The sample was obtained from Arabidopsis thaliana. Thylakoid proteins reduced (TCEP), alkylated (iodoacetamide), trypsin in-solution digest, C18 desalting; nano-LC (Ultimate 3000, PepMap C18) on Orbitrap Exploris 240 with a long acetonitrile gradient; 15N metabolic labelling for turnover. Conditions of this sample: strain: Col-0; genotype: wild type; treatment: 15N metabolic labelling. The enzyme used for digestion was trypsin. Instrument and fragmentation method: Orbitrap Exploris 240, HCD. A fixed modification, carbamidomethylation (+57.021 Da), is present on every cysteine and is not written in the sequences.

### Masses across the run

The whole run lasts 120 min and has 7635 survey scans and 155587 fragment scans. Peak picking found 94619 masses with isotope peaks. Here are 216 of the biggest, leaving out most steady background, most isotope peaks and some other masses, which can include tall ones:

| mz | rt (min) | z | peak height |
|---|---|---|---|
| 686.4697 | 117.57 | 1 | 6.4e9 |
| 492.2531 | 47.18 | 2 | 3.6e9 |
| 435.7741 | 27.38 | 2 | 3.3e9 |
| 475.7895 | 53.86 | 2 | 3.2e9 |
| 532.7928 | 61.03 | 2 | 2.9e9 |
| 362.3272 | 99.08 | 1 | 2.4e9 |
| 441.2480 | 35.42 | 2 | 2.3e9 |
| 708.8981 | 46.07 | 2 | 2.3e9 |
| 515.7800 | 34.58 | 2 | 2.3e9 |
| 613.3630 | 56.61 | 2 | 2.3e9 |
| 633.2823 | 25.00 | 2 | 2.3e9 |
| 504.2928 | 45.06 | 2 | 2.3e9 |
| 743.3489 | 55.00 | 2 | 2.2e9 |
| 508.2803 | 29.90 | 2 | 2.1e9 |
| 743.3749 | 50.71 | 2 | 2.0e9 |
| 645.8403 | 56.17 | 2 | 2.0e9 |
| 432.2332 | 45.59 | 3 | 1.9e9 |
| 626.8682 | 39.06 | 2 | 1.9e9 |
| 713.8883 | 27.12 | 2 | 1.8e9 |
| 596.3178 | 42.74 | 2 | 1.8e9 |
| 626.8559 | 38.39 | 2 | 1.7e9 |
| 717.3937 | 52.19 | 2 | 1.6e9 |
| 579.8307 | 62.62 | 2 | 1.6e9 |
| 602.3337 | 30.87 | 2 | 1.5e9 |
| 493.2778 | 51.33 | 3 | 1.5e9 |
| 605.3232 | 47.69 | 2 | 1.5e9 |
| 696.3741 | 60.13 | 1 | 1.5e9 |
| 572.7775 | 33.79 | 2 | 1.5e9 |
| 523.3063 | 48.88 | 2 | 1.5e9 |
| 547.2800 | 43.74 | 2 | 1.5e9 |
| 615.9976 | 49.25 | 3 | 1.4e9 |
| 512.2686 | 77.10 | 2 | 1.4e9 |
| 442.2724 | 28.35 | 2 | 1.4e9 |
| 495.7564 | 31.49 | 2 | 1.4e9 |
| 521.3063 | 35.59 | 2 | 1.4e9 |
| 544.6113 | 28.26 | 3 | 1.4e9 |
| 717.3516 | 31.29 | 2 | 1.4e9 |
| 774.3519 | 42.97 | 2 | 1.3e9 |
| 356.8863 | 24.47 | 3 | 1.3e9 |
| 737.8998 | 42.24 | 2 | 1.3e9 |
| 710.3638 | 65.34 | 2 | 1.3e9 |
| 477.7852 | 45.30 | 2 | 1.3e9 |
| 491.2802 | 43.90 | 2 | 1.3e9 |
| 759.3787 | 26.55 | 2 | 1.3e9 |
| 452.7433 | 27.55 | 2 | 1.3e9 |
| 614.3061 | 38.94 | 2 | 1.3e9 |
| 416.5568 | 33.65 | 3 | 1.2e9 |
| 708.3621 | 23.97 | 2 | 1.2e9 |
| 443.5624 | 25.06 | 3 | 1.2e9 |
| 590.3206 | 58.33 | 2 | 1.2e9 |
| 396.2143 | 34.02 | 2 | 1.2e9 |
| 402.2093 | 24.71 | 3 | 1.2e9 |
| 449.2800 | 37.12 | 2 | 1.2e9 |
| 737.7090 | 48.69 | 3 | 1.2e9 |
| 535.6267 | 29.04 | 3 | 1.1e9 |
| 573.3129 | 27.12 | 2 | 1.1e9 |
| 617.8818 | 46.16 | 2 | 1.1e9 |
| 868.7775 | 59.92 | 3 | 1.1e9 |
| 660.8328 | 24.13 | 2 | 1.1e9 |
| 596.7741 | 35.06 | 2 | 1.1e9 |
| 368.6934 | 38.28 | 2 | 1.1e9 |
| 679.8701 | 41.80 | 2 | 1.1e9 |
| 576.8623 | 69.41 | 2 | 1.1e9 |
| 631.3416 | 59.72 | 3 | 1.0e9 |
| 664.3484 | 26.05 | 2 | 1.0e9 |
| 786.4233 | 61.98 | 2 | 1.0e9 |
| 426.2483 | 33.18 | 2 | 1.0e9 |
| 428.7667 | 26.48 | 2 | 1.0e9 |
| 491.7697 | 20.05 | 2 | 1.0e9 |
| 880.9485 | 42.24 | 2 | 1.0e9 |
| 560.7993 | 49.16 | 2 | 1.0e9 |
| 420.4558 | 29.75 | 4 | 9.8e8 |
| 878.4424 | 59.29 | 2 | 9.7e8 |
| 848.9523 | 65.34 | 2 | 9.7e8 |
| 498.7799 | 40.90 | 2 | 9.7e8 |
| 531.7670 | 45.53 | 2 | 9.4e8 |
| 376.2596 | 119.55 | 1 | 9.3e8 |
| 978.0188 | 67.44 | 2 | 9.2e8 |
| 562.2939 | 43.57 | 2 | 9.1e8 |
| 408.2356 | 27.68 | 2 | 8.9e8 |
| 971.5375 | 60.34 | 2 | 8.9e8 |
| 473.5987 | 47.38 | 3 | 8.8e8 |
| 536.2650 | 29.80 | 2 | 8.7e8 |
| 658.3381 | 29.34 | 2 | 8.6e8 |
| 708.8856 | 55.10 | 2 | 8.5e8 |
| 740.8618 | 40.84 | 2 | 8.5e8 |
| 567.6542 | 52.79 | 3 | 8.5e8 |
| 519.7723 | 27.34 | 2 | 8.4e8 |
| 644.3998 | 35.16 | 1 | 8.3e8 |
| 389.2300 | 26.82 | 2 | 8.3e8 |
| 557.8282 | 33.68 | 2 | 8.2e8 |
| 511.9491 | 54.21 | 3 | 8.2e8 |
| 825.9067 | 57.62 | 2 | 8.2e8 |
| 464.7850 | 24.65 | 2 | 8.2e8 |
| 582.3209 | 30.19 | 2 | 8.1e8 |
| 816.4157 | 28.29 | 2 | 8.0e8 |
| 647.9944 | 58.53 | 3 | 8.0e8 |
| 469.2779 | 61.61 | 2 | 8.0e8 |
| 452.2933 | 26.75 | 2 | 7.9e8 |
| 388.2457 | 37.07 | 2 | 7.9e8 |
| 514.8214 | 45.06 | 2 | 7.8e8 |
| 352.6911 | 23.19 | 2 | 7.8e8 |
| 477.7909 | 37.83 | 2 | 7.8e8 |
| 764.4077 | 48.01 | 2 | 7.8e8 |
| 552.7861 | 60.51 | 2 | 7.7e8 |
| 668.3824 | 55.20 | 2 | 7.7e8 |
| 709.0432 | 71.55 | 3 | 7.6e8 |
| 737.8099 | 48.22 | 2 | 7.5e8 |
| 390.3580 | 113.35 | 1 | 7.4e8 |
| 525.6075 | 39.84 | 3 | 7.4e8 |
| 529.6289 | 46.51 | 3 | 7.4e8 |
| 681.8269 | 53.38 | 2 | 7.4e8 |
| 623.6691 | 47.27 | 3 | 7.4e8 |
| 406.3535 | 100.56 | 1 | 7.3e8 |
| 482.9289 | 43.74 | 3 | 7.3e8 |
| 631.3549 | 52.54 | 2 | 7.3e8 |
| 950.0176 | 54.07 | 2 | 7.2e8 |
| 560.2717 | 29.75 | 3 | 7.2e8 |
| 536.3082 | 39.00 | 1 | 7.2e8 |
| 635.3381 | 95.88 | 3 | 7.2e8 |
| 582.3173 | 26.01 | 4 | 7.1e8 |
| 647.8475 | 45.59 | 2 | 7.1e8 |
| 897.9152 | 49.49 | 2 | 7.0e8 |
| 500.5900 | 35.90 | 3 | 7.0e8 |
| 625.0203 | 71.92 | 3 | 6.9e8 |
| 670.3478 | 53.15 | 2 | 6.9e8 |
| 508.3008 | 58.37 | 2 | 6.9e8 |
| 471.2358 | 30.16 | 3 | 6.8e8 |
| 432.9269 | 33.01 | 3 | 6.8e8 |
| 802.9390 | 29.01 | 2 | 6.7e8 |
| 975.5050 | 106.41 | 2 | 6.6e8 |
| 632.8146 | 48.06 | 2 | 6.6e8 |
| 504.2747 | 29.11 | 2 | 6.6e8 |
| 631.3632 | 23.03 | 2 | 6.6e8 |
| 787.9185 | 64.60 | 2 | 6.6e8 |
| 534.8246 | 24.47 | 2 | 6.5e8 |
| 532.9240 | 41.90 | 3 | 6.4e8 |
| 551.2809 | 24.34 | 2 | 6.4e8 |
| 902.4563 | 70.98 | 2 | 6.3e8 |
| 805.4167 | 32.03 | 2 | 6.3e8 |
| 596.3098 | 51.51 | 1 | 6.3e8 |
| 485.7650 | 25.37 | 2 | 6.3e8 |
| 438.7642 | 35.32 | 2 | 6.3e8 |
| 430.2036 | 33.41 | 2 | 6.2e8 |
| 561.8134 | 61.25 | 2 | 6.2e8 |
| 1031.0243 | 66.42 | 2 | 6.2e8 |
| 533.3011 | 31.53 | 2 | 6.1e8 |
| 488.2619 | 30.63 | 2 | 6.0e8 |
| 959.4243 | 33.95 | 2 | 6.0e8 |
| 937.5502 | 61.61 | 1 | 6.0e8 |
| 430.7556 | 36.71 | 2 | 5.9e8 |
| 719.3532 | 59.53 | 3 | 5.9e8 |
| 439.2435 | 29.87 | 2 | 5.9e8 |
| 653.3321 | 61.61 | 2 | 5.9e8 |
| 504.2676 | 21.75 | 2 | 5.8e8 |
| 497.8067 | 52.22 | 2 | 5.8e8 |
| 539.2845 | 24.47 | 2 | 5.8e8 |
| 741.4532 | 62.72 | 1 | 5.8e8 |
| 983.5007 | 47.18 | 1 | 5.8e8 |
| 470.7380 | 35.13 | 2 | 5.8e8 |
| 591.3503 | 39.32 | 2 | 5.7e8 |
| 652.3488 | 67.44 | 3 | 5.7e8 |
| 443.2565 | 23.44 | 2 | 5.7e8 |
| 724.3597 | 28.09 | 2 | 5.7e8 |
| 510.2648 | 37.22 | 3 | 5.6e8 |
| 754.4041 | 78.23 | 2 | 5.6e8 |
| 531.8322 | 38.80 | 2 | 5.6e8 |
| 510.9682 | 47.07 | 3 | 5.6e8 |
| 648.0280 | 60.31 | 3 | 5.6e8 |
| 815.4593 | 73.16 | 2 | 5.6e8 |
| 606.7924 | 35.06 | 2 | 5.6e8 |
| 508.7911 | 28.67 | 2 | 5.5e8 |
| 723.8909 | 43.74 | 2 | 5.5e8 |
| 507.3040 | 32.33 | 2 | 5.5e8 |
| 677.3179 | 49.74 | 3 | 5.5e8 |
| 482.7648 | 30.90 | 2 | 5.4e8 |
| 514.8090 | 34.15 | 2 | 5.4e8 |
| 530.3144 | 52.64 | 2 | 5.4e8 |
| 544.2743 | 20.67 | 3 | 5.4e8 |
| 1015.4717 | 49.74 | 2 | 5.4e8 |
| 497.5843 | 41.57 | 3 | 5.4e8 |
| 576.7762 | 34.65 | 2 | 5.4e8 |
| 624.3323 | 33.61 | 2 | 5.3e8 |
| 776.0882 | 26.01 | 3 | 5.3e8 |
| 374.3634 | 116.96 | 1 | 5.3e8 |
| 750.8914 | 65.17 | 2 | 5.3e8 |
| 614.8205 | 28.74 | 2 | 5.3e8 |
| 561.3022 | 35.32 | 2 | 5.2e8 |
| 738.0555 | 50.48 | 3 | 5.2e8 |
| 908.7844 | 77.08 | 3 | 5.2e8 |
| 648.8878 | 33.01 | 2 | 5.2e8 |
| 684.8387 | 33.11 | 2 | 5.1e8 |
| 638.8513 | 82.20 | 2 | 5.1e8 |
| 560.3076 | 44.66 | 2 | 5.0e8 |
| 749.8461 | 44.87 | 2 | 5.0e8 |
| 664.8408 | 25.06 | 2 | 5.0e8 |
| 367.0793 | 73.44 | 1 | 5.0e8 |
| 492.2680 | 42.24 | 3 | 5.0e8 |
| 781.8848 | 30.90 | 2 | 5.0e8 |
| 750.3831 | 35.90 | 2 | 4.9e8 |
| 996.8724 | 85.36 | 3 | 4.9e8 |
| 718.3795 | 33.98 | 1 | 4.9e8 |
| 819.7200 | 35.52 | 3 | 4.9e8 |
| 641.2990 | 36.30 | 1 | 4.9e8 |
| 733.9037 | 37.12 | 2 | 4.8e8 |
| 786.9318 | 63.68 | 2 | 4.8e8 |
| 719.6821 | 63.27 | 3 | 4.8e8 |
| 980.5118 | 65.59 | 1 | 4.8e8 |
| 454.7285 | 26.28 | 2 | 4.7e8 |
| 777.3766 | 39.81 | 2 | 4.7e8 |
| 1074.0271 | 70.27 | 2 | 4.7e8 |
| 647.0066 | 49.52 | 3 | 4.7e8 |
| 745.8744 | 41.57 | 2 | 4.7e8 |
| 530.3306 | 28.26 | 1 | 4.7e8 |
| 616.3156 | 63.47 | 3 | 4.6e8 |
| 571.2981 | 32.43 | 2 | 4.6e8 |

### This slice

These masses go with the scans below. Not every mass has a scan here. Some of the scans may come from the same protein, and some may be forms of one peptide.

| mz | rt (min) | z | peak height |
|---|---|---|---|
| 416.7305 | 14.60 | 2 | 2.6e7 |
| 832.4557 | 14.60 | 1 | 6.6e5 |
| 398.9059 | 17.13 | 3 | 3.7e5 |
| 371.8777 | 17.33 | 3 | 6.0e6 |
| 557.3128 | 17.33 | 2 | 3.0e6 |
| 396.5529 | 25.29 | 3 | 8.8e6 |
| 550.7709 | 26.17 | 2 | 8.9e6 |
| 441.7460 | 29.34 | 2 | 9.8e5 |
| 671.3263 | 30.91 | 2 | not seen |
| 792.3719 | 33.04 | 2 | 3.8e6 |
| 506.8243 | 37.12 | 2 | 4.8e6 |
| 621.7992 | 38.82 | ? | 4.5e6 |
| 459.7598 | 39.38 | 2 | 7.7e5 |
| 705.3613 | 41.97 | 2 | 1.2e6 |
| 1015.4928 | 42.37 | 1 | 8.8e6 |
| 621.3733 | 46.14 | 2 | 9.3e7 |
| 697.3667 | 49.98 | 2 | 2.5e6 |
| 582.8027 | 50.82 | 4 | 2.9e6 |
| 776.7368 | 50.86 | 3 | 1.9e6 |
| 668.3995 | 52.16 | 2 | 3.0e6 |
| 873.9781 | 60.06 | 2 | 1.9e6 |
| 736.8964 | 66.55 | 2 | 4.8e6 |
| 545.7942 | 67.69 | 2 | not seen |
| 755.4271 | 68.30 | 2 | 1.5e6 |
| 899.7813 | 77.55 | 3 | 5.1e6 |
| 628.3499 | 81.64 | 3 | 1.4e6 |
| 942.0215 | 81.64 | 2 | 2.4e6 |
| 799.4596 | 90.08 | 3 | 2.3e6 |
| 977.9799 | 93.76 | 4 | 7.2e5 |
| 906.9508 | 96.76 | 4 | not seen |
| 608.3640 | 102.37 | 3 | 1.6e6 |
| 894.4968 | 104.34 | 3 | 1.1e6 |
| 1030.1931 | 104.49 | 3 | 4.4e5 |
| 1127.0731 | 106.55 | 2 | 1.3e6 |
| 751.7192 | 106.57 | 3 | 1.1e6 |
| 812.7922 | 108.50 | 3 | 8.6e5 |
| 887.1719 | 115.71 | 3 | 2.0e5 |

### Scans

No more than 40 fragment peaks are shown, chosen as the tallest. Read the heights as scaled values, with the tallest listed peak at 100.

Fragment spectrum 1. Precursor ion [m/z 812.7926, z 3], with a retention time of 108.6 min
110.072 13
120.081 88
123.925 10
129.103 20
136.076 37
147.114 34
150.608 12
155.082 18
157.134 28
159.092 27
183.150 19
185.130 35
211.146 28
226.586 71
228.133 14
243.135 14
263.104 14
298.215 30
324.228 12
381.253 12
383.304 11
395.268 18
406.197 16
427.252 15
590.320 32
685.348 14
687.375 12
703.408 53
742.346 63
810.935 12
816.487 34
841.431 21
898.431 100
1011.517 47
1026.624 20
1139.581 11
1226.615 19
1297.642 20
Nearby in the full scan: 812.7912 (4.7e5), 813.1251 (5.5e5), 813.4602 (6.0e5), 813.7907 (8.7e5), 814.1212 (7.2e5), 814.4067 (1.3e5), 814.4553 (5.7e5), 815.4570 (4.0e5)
Ranking: {"LAIIEYIPLLASQLGVGFFDEK": "99%"}
Ion assignments:
- 120.081: imm(F)
- 129.103: y1-H2O
- 136.076: imm(Y)
- 147.114: y1
- 157.134: a2
- 183.150: int IP-CO
- 185.130: b2
- 211.146: int IP
- 243.135: int IE
- 263.104: int FD
- 298.215: b3
- 324.228: int IPL
- 395.268: int PLLA
- 406.197: int IEY
- 703.408: b6
- 742.346: y6
- 810.935: y15²⁺
- 816.487: b7
- 898.431: y8
- 1011.517: y9
- 1026.624: b9
- 1139.581: y10
- 1226.615: y11
- 1297.642: y12

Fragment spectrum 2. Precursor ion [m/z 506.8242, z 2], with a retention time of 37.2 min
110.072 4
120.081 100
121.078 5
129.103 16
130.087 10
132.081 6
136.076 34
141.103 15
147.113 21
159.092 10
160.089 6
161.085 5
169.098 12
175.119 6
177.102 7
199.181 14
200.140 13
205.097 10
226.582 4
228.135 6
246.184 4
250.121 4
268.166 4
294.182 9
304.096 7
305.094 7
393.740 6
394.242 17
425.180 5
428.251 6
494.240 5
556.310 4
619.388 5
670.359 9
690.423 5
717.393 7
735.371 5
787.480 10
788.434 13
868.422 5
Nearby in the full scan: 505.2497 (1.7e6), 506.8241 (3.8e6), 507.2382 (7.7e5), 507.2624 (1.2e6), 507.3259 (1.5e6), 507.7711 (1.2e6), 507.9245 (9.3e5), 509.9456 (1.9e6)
Ranking: {"LLPAVITASK": "60%"}
Ion assignments:
- 129.103: y1-H2O
- 130.087: y1-NH3
- 147.113: y1
- 199.181: a2
- 393.740: y8²⁺

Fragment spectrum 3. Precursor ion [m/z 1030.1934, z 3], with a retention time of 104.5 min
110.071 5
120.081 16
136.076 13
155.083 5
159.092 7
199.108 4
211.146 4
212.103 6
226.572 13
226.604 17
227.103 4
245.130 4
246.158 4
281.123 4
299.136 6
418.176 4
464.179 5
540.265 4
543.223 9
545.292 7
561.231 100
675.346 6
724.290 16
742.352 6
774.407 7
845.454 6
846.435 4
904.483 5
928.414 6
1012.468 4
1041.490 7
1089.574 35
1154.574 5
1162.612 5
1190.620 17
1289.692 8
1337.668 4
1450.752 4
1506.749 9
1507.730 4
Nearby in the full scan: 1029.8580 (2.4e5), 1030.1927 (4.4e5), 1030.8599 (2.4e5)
Ranking: {"MAPEEALGELLQVSLGCVTPFAVVNESAR as its M+1 isotope": "45%", "MAPEEAIGELLQVSLGCVTPFAVVNESAR as its M+1 isotope": "45%"}
These differ only by I and L, which have the same mass.
Ion assignments (first sequence):
- 120.081: imm(F)
- 246.158: y2
- 418.176: int SLGC
- 545.292: y10²⁺
- 675.346: y6
- 742.352: b7
- 774.407: y7
- 845.454: y8
- 928.414: b9
- 1041.490: b10
- 1089.574: y10
- 1154.574: b11
- 1190.620: y11
- 1289.692: y12
- 1506.749: y14

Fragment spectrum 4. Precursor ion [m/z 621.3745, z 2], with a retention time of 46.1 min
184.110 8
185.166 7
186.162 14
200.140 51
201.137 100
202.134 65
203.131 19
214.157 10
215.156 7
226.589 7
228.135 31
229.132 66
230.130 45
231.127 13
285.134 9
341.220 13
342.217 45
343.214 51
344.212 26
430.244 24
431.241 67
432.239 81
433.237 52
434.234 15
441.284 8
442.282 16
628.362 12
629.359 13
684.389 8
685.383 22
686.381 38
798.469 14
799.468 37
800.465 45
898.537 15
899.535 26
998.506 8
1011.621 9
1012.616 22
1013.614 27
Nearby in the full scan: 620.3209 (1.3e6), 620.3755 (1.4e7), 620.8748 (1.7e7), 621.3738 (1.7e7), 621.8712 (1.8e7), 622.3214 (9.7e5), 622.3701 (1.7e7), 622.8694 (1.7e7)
Ranking: {"KTIVIEDKAPK": "35%", "EVIVALANANVK as its M+1 isotope": "25%"}
The fragments do not clearly separate these candidates.
Ion assignments (first sequence):
- 799.468: b7
- 800.465: y7
- 899.535: y8
- 1012.616: y9
- 1013.614: y9 13C

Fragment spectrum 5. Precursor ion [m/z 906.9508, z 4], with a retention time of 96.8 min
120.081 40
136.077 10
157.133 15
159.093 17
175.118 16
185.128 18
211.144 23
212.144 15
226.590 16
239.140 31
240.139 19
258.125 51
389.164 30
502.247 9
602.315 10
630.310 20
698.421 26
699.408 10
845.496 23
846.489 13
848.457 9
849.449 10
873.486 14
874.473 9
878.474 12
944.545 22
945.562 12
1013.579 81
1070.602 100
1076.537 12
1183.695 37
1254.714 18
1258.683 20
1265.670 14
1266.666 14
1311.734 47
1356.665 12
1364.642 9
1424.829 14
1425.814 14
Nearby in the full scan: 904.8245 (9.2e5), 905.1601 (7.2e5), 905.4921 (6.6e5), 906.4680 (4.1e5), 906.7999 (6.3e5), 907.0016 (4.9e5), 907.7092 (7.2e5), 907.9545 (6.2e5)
Ranking: {"LAEEFGPEWAMQHIVPQVLEMINNPHYLYR": "60%"}
Ion assignments:
- 120.081: imm(F)
- 136.077: imm(Y)
- 157.133: a2
- 159.093: imm(W)
- 175.118: y1
- 185.128: b2
- 848.457: y6
- 1076.537: y8

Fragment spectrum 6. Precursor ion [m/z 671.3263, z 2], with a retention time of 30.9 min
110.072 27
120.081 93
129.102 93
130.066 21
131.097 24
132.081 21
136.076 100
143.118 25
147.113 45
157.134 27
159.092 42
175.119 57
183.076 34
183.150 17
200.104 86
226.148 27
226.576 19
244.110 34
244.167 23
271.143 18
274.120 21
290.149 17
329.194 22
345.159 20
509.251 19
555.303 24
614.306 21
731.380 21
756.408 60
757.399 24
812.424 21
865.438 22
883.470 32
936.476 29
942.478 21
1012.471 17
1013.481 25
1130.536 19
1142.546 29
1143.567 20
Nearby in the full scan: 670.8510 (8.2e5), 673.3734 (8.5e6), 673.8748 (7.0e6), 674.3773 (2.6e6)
Ranking: {"AQAEADPLGNMPK": "99%"}
Ion assignments:
- 129.102: y1-H2O
- 147.113: y1
- 183.076: b2-NH3
- 200.104: b2
- 244.167: y2
- 271.143: b3
- 756.408: y7
- 942.478: y9
- 1142.546: y11

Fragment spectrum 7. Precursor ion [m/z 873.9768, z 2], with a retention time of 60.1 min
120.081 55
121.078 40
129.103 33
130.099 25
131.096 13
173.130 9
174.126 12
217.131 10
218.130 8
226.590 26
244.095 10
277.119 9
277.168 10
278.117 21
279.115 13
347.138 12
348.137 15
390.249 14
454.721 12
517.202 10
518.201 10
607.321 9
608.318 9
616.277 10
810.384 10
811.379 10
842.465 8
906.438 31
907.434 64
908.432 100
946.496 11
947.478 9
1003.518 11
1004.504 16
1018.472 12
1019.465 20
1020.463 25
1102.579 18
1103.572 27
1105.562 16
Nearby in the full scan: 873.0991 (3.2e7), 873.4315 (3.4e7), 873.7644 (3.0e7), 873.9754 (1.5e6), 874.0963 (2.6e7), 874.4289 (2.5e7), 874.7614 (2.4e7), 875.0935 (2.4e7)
Ranking: unassigned

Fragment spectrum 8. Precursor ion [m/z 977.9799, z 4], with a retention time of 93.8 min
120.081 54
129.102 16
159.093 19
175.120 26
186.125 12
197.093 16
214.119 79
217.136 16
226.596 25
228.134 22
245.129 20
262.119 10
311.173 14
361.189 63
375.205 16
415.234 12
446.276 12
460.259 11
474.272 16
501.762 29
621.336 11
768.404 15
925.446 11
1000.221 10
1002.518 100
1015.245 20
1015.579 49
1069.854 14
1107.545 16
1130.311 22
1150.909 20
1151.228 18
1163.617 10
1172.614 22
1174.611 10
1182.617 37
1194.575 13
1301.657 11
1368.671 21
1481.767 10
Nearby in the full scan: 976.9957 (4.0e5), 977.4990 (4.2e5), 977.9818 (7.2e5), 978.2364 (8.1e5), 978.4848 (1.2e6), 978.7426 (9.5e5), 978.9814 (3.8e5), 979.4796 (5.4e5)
Ranking: {"VNFVMLNVDNTKWEQELDEFGVEGIPHFAFLDR": "90%"}
Ion assignments:
- 120.081: imm(F)
- 159.093: imm(W)
- 175.120: y1
- 186.125: a2
- 197.093: b2-NH3
- 214.119: b2
- 228.134: int LN
- 262.119: int NF
- 311.173: y5²⁺
- 361.189: b3
- 460.259: b4
- 501.762: y8²⁺
- 621.336: y5
- 768.404: y6
- 1002.518: y8
- 1172.614: y10
- 1301.657: y11

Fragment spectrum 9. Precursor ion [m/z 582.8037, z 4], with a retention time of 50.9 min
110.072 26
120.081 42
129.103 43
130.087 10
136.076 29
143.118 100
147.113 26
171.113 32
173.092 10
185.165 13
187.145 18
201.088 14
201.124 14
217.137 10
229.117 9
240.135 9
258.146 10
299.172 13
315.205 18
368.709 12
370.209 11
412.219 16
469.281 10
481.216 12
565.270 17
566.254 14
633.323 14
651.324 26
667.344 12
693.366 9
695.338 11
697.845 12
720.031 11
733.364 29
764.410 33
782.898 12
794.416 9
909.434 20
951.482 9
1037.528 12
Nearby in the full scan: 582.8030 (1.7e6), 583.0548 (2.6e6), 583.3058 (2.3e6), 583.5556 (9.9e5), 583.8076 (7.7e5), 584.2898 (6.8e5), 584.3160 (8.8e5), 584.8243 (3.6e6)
Ranking: {"AVSAHNALVAEVEKDVNASFEK": "99%"}
Ion assignments:
- 110.072: imm(H)
- 120.081: imm(F)
- 129.103: y1-H2O
- 130.087: y1-NH3
- 143.118: a2
- 147.113: y1
- 171.113: b2
- 173.092: int AE-CO
- 201.088: int AE
- 201.124: int EV-CO
- 229.117: int EV
- 240.135: b3-H2O
- 258.146: b3
- 299.172: int NAL
- 633.323: y11²⁺
- 651.324: b7
- 667.344: y18³⁺
- 695.338: y6
- 697.845: y12²⁺
- 720.031: y20³⁺
- 733.364: y13²⁺
- 764.410: b8
- 782.898: y14²⁺
- 909.434: y8
- 1037.528: y9

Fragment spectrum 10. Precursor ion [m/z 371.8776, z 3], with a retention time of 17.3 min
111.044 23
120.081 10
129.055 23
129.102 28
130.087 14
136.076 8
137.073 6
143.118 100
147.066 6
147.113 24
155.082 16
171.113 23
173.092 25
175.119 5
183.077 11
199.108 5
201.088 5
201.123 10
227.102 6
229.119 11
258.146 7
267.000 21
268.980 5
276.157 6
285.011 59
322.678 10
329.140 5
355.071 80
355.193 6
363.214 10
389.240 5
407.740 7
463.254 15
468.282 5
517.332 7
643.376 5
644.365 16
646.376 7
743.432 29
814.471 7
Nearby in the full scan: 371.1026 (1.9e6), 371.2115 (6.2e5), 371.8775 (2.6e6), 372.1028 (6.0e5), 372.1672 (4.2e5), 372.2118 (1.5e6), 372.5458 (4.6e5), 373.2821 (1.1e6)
Ranking: {"AVENPTLELK": "85%"}
Ion assignments:
- 129.102: y1-H2O
- 130.087: y1-NH3
- 143.118: a2
- 147.113: y1
- 171.113: b2
- 389.240: y3
- 407.740: y7²⁺
- 463.254: y8-H2O²⁺
- 814.471: y7

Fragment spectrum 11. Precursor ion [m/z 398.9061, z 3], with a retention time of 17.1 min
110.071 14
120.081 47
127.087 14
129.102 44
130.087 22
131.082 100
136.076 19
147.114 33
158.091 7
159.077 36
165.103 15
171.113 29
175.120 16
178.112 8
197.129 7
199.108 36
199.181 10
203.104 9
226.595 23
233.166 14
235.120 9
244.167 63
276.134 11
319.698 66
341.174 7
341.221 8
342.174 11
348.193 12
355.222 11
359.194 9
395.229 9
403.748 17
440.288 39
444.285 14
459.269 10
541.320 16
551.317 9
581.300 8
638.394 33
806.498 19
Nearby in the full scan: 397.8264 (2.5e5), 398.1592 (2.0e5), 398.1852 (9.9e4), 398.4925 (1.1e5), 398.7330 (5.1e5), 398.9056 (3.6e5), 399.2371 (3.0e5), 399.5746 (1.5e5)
Ranking: {"LFQPHKPVTK": "99%"}
Ion assignments:
- 110.071: imm(H)
- 120.081: imm(F)
- 129.102: y1-H2O
- 130.087: y1-NH3
- 147.114: y1
- 233.166: a2
- 355.222: y6²⁺
- 395.229: y7-NH3²⁺
- 403.748: y7²⁺
- 444.285: y4
- 459.269: y8-NH3²⁺
- 541.320: y9²⁺
- 806.498: y7

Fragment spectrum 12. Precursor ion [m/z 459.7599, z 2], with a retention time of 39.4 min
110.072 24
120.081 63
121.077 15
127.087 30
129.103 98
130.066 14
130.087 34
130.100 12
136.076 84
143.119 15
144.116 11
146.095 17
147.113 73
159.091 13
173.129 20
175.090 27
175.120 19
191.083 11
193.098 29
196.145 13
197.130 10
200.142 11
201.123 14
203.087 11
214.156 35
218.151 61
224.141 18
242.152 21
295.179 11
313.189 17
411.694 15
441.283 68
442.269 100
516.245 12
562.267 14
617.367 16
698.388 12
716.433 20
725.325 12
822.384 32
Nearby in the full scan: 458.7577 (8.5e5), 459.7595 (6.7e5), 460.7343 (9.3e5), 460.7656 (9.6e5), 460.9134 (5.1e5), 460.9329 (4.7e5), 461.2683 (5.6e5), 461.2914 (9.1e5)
Ranking: {"AMVDILTR": "70%"}
Ion assignments:
- 175.090: a2
- 175.120: y1
- 203.087: b2
- 617.367: y5
- 716.433: y6

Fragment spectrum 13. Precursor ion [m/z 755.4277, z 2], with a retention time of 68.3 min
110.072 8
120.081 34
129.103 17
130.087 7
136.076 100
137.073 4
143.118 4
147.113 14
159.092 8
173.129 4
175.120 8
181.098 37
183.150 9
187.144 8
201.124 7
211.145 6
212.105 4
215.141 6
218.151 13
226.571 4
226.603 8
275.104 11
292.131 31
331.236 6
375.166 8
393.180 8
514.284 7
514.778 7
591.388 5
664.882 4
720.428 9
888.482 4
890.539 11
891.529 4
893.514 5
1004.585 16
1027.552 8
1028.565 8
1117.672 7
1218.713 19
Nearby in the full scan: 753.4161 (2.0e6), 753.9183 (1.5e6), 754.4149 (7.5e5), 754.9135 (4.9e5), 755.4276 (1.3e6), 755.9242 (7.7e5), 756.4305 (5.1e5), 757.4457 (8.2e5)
Ranking: {"YQTLNGIEFLLAK": "99%"}
Ion assignments:
- 120.081: imm(F)
- 129.103: y1-H2O
- 130.087: y1-NH3
- 136.076: imm(Y)
- 147.113: y1
- 187.144: int TL-CO
- 201.124: y2-NH3
- 215.141: int TL
- 218.151: y2
- 275.104: b2-NH3
- 292.131: b2
- 331.236: y3
- 375.166: b3-H2O
- 393.180: b3
- 591.388: y5
- 664.882: y12-H2O²⁺
- 720.428: y6
- 890.539: y8
- 1004.585: y9
- 1117.672: y10
- 1218.713: y11

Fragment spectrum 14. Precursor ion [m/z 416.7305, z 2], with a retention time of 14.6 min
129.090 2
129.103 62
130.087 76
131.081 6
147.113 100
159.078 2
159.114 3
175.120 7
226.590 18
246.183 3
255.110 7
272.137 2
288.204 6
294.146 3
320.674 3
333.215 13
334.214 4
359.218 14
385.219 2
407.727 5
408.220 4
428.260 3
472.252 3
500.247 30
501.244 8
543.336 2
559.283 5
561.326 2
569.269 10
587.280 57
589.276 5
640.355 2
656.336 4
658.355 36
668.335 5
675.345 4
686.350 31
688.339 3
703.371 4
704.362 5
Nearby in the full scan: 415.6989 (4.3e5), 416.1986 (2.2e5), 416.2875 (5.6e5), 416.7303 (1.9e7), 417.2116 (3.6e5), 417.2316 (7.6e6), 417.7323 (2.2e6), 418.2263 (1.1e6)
Ranking: {"DRIDSVK": "85%"}
Ion assignments:
- 129.103: y1-H2O
- 130.087: y1-NH3
- 147.113: y1
- 246.183: y2
- 255.110: b2-NH3
- 272.137: b2
- 294.146: b5²⁺
- 333.215: y3
- 359.218: y6²⁺
- 385.219: b3
- 407.727: prec-H2O²⁺
- 408.220: prec-NH3²⁺
- 472.252: a4
- 500.247: b4
- 559.283: a5
- 561.326: y5
- 569.269: b5-H2O
- 587.280: b5
- 658.355: a6
- 668.335: b6-H2O
- 686.350: b6

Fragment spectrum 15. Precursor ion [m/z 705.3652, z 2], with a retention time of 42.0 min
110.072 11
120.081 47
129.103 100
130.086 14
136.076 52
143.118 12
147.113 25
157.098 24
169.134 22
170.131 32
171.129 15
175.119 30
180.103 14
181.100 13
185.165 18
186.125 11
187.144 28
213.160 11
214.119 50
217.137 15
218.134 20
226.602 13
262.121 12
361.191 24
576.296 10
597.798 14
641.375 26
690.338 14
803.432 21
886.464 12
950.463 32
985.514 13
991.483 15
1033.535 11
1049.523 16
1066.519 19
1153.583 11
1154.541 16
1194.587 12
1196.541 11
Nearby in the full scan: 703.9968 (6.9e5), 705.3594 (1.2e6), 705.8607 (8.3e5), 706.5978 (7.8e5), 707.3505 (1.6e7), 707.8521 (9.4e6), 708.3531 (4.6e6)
Ranking: {"VNFVM(ox)LNVDNTK": "99%"}
Ion assignments:
- 120.081: imm(F)
- 129.103: y1-H2O
- 130.086: y1-NH3
- 147.113: y1
- 186.125: a2
- 214.119: b2
- 361.191: b3
- 576.296: y5
- 690.338: y6
- 803.432: y7
- 886.464: y8-CH4SO
- 950.463: y8
- 1049.523: y9

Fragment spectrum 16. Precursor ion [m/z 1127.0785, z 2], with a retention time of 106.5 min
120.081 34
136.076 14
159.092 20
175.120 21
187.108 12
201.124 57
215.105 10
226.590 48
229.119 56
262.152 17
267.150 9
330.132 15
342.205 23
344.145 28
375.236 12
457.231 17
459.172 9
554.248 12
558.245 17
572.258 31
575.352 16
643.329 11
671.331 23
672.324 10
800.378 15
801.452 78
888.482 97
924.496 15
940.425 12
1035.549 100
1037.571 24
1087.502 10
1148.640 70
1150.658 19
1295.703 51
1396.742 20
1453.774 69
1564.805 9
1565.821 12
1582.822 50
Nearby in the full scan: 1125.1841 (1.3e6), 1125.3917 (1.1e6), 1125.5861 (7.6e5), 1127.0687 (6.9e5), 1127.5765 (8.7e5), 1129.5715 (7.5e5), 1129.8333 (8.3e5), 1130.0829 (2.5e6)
Ranking: {"DLLDDVEGTFLFSPESLLSR": "99%"}
Ion assignments:
- 120.081: imm(F)
- 175.120: y1
- 187.108: int DV-CO
- 201.124: a2
- 215.105: int DV
- 229.119: b2
- 262.152: y2
- 330.132: int DDV
- 342.205: b3
- 344.145: int LDD
- 375.236: y3
- 457.231: b4
- 459.172: int DDVE
- 554.248: b5-H2O
- 572.258: b5
- 575.352: y5
- 643.329: a6
- 671.331: b6
- 800.378: b7
- 801.452: y7
- 888.482: y8
- 940.425: b9-H2O
- 1035.549: y9
- 1087.502: b10-H2O
- 1148.640: y10
- 1295.703: y11
- 1396.742: y12
- 1453.774: y13
- 1564.805: y14-H2O
- 1565.821: y14-H2O 13C
- 1582.822: y14

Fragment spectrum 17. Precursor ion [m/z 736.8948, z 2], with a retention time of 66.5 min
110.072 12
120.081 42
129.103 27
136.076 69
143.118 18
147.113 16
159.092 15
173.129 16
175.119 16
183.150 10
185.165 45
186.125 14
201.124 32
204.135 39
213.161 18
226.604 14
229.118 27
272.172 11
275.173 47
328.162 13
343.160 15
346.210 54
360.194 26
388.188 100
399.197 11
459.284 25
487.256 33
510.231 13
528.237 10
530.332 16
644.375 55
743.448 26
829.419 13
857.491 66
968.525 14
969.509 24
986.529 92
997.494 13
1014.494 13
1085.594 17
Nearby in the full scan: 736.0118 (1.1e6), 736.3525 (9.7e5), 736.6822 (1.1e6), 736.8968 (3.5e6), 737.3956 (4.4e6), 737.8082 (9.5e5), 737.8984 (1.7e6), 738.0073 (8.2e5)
Ranking: {"(pyro)-QYLVENVNALAAGK": "99%"}
Ion assignments:
- 129.103: y1-H2O
- 136.076: imm(Y)
- 147.113: y1
- 185.165: int LV-CO
- 186.125: y2-H2O
- 201.124: int VE-CO
- 204.135: y2
- 213.161: int LV
- 229.118: int VE
- 275.173: y3
- 328.162: int NVN
- 343.160: int VEN
- 346.210: y4
- 360.194: a3
- 388.188: b3
- 399.197: int NVNA
- 487.256: b4
- 530.332: y6
- 644.375: y7
- 743.448: y8
- 829.419: b7
- 857.491: y9
- 968.525: y10-H2O
- 969.509: y10-NH3
- 986.529: y10
- 1014.494: b9
- 1085.594: y11

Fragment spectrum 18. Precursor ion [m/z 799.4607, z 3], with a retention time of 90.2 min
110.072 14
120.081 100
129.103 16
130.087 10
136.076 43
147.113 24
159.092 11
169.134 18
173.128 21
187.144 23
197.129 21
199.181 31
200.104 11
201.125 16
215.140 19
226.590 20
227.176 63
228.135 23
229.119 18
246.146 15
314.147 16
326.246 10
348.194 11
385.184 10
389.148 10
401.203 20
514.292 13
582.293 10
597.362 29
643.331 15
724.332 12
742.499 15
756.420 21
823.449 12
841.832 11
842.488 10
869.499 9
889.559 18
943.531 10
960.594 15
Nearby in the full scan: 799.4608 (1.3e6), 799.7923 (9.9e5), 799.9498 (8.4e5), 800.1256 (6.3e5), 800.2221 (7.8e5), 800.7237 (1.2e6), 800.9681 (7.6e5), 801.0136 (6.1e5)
Ranking: {"ILVPVAADQIQCQAFAALQVLK": "60%"}
Ion assignments:
- 120.081: imm(F)
- 129.103: y1-H2O
- 130.087: y1-NH3
- 147.113: y1
- 199.181: a2
- 227.176: b2
- 326.246: b3
- 582.293: int PVAADQ
- 742.499: y7
- 889.559: y8
- 960.594: y9
Probable second peptide in the scan: ITGEILEIVAGANAQV, 2+, precursor 799.44. Ions: b2 215.140, y2 246.146, b4 401.203, b5 514.292, b7 756.420, b8 869.499

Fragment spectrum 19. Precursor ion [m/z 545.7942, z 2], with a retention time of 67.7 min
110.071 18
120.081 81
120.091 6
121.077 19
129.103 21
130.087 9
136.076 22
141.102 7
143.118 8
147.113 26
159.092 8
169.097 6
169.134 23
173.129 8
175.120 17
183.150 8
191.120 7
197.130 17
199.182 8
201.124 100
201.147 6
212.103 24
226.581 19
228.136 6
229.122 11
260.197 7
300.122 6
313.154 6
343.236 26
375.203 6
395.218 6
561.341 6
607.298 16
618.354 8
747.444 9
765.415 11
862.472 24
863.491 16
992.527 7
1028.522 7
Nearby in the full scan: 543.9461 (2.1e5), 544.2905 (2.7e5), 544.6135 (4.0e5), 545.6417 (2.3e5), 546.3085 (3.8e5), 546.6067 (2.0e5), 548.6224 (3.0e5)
Ranking: {"DIDSVMGLLK": "85%"}
Ion assignments:
- 129.103: y1-H2O
- 130.087: y1-NH3
- 147.113: y1
- 201.124: a2
- 229.122: b2
- 260.197: y2
- 561.341: y5
- 747.444: y7
- 862.472: y8

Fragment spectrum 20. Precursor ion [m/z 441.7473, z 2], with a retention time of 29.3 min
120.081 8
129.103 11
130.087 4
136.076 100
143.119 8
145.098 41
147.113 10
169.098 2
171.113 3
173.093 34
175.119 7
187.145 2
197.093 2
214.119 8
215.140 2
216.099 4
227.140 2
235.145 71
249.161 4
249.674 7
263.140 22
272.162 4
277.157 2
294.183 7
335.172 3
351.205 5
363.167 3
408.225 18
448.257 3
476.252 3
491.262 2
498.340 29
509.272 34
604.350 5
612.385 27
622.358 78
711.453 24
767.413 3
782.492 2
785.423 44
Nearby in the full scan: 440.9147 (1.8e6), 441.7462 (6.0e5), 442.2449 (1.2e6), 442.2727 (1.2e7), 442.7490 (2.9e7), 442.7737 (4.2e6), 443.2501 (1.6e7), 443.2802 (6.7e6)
Ranking: none found
Some peaks fit a peptide that may have been co-isolated: TAVNPLLR, 2+, precursor 442.27. Ions: b2 173.093, y1 175.119, b3 272.162, y4 498.340, y5 612.385, y6 711.453, y7 782.492

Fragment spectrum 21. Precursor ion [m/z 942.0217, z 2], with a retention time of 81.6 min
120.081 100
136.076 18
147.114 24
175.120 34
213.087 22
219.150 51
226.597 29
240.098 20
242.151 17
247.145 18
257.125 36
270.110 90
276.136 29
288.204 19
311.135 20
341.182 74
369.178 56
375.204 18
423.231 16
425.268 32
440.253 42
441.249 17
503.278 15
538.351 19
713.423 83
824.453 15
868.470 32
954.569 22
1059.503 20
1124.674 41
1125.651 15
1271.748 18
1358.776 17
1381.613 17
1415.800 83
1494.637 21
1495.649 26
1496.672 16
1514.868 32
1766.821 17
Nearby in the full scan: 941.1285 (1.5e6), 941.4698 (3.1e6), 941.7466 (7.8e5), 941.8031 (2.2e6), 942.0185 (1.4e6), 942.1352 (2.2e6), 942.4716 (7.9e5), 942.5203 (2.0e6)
Ranking: {"GPDVVGSFGLLQPLADGLK": "99%"}
Ion assignments:
- 120.081: imm(F)
- 147.114: y1
- 213.087: int PD
- 242.151: int LQ
- 270.110: b3
- 341.182: a4
- 369.178: b4
- 713.423: y7
- 824.453: y8-NH3
- 954.569: y9
- 1124.674: y11
- 1271.748: y12
- 1358.776: y13
- 1415.800: y14
- 1514.868: y15

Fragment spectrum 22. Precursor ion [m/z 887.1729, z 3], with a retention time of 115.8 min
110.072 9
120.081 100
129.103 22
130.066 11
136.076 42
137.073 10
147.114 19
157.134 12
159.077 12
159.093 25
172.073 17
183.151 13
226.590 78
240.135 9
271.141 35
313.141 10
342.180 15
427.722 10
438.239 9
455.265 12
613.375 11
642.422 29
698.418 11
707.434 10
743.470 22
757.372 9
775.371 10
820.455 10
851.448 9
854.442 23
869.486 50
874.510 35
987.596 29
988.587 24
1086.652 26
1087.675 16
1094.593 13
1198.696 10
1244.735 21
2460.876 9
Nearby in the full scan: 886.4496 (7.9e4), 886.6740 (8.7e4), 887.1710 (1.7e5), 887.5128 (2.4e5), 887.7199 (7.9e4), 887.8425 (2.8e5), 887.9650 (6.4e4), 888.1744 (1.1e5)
Ranking: {"GNVALSVLMTAASTVSAVIMTPLLTAK": "90%"}
Ion assignments:
- 129.103: y1-H2O
- 147.114: y1
- 172.073: b2
- 271.141: b3
- 342.180: b4
- 438.239: b5-NH3
- 455.265: b5
- 642.422: y6
- 743.470: y7
- 874.510: y8
- 987.596: y9
- 1244.735: y12

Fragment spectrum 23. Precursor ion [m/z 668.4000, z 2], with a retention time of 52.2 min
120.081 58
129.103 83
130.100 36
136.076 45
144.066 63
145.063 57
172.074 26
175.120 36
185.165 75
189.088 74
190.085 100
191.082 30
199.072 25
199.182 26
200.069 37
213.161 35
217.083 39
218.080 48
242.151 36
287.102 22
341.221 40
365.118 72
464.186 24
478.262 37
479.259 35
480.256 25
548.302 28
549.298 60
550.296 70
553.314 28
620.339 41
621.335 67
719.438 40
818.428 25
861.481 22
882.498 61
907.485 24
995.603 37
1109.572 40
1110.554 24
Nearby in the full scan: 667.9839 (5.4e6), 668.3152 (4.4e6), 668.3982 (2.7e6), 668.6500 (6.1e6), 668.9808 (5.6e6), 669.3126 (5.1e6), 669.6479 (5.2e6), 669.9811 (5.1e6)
Ranking: {"VLQLYSATILSK": "90%"}
Ion assignments:
- 129.103: y1-H2O
- 136.076: imm(Y)
- 185.165: a2
- 213.161: b2
- 341.221: b3
- 553.314: y10-H2O²⁺
- 719.438: y7
- 882.498: y8

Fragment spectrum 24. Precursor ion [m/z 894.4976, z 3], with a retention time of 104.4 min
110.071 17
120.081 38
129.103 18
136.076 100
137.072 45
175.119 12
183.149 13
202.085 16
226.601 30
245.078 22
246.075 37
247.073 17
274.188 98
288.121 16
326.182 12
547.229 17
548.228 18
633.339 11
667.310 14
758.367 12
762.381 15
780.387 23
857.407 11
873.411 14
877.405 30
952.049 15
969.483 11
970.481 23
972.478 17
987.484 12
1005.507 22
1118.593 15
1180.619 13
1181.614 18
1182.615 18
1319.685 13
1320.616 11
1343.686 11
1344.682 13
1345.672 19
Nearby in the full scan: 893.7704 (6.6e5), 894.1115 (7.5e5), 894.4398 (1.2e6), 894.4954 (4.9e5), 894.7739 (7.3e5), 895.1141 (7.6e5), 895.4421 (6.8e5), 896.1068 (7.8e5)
Ranking: {"DATIEHLLPIFLSLLKDEFPDVR": "90%"}
Ion assignments:
- 110.071: imm(H)
- 120.081: imm(F)
- 175.119: y1
- 274.188: y2
- 288.121: b3
- 633.339: y5
- 667.310: b6
- 762.381: y6
- 780.387: b7
- 877.405: y7
- 952.049: b17-NH3²⁺
- 987.484: y8-H2O
- 1005.507: y8
- 1118.593: y9

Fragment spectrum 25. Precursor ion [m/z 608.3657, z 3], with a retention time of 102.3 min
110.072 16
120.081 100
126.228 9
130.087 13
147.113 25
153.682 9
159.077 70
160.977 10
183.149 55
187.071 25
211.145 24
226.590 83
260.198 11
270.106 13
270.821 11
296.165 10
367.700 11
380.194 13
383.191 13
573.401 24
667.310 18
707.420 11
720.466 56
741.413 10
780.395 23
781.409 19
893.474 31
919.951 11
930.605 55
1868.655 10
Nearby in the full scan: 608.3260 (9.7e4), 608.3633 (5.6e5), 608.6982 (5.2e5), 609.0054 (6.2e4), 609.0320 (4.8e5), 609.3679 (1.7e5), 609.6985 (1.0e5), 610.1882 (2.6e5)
Against scan 24, the neutral mass is about 858.40 Da lighter. The peaks in common include that scan's b6 and b7. Moved by the same mass: that scan's y8 to 147.113 (y1 here), y9 to 260.198 (y2 here).
Ranking: {"DATIEHLLPIFLSLLK": "99%"}
Ion assignments:
- 110.072: imm(H)
- 120.081: imm(F)
- 130.087: y1-NH3
- 147.113: y1
- 159.077: a2
- 183.149: int LP-CO
- 187.071: b2
- 211.145: int LP
- 260.198: y2
- 270.106: b3-H2O
- 380.194: int IEH
- 383.191: b4-H2O
- 573.401: y5
- 667.310: b6
- 720.466: y6
- 780.395: b7
- 893.474: b8
- 930.605: y8

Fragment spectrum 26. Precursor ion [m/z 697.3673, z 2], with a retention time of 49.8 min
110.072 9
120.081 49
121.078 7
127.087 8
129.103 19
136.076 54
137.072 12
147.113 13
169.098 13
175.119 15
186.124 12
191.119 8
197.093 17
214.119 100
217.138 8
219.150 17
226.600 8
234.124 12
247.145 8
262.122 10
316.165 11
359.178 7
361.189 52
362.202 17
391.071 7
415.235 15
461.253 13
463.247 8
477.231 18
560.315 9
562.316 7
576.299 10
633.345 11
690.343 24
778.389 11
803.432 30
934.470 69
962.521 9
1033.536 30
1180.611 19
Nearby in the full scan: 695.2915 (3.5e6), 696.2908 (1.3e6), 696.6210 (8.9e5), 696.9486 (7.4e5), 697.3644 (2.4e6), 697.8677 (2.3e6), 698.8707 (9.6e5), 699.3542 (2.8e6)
Compared with scan 15, the neutral mass is about 16.00 Da lighter. Shared peaks include scan 15's b2, b3, y1, y5, y6 and y7. Moved by the same mass: that scan's y8 to 934.470, y9 to 1033.536.
Ranking: {"VNFVMLNVDNTK": "99%"}
Ion assignments:
- 120.081: imm(F)
- 129.103: y1-H2O
- 147.113: y1
- 186.124: a2
- 197.093: b2-NH3
- 214.119: b2
- 219.150: int FV-CO
- 234.124: int NF-CO
- 247.145: int FV
- 262.122: int NF
- 359.178: int MLN
- 361.189: b3
- 362.202: y3
- 477.231: y4
- 576.299: y5
- 690.343: y6
- 803.432: y7
- 934.470: y8
- 1033.536: y9
- 1180.611: y10

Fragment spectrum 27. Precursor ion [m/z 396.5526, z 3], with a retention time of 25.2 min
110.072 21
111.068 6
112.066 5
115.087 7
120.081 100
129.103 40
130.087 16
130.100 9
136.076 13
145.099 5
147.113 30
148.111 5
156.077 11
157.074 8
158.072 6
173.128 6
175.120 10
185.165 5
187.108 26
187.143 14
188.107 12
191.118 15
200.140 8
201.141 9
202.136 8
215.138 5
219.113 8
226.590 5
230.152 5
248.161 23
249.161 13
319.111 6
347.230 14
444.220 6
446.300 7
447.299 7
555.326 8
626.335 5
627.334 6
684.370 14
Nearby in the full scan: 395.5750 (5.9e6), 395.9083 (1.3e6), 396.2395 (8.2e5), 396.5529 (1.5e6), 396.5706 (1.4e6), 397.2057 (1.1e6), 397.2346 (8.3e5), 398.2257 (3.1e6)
Ranking: {"FAATIESAHLK": "90%"}
Ion assignments:
- 110.072: imm(H)
- 120.081: imm(F)
- 129.103: y1-H2O
- 130.087: y1-NH3
- 147.113: y1
- 187.143: int TI-CO
- 191.118: a2
- 215.138: int TI
- 219.113: b2
- 555.326: y5
- 684.370: y6

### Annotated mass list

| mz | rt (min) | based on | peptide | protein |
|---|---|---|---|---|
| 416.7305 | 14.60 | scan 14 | DRIDSVK | - |
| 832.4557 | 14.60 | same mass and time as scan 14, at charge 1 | DRIDSVK | - |
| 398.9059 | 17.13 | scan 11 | LFQPHKPVTK | MRO11.7 |
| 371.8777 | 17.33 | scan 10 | AVENPTLELK | hypothetical protein (A0A7G2EYI2) |
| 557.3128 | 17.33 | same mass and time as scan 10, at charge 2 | AVENPTLELK | hypothetical protein (A0A7G2EYI2) |
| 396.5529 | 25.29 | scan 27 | FAATIESAHLK | PP2AA3 |
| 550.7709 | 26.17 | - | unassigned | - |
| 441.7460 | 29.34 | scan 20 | unassigned | - |
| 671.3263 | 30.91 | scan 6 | AQAEADPLGNMPK | Tetratricopeptide SHNi-TPR domain-containing protein (A0A654FW96) |
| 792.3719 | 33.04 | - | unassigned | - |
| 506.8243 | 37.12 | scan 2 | LLPAVITASK (uncertain) | PP2AA3, if the peptide is right |
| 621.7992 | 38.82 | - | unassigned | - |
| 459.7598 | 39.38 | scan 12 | AMVDILTR (uncertain) | hypothetical protein (A0A7G2EYI2), if the peptide is right |
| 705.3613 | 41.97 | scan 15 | VNFVM(ox)LNVDNTK | HCF164 |
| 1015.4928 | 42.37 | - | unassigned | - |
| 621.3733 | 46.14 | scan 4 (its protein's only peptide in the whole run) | KTIVIEDKAPK (only a guess) | At2g40430, if the peptide is right (rests on one peptide) |
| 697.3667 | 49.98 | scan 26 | VNFVMLNVDNTK | HCF164 |
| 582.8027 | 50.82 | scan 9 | AVSAHNALVAEVEKDVNASFEK | MRO11.7 |
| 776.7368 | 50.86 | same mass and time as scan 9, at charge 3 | AVSAHNALVAEVEKDVNASFEK | MRO11.7 |
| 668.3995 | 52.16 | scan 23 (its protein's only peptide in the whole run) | VLQLYSATILSK | Uncharacterized protein (A0A654EUS8) (rests on one peptide) |
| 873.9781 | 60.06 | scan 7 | unassigned | - |
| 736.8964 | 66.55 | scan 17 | (pyro)-QYLVENVNALAAGK | HCF164 |
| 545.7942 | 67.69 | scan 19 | DIDSVMGLLK | PGR3 |
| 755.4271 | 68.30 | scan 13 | YQTLNGIEFLLAK | RER3 |
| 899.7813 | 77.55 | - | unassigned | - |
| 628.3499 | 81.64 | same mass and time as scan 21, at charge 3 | GPDVVGSFGLLQPLADGLK | ND1 |
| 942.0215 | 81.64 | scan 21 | GPDVVGSFGLLQPLADGLK | ND1 |
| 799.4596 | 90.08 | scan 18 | ILVPVAADQIQCQAFAALQVLK (uncertain) | MRO11.7, if the peptide is right |
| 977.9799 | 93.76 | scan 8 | VNFVMLNVDNTKWEQELDEFGVEGIPHFAFLDR | HCF164 |
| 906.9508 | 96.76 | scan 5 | LAEEFGPEWAMQHIVPQVLEMINNPHYLYR (uncertain) | PP2AA3, if the peptide is right |
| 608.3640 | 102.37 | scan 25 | DATIEHLLPIFLSLLK | PP2AA3 (or a close relative) |
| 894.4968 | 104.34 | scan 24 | DATIEHLLPIFLSLLKDEFPDVR | PP2AA3 (or a close relative) |
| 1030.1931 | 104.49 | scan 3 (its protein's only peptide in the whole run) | MAPEEALGELLQVSLGCVTPFAVVNESAR as its M+1 isotope (I or L uncertain) | hypothetical protein (A0A7G2DVQ6) (rests on one peptide) |
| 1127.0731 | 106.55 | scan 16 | DLLDDVEGTFLFSPESLLSR | MRO11.7 |
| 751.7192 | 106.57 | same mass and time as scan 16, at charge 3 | DLLDDVEGTFLFSPESLLSR | MRO11.7 |
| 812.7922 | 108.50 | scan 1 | LAIIEYIPLLASQLGVGFFDEK | PP2AA3 |
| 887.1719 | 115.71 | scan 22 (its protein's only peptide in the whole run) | GNVALSVLMTAASTVSAVIMTPLLTAK | BASS1 (rests on one peptide) |

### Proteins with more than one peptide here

- Scans 1, 24, 25 and 27: 4 peptides of Serine/threonine-protein phosphatase 2A 65 kDa regulatory subunit A gamma isoform (PP2AA3, Q38951). These scans cover residues 190-200, 353-375 and 415-436 of its 587 residues. 2 of the peptides could also come from a close relative. Scans 2 and 5 may belong here too.
- Scans 8, 15, 17 and 26: 3 peptides of Thioredoxin-like protein HCF164, chloroplastic (HCF164, O23166). These scans cover residues 171-203 and 218-231 of its 261 residues.
- Scans 9, 11 and 16: 3 peptides of GPI-anchored adhesin-like protein (MRO11.7, Q9FF91). These scans cover residues 528-547, 611-620 and 652-673 of its 946 residues. Scan 18 may belong here too.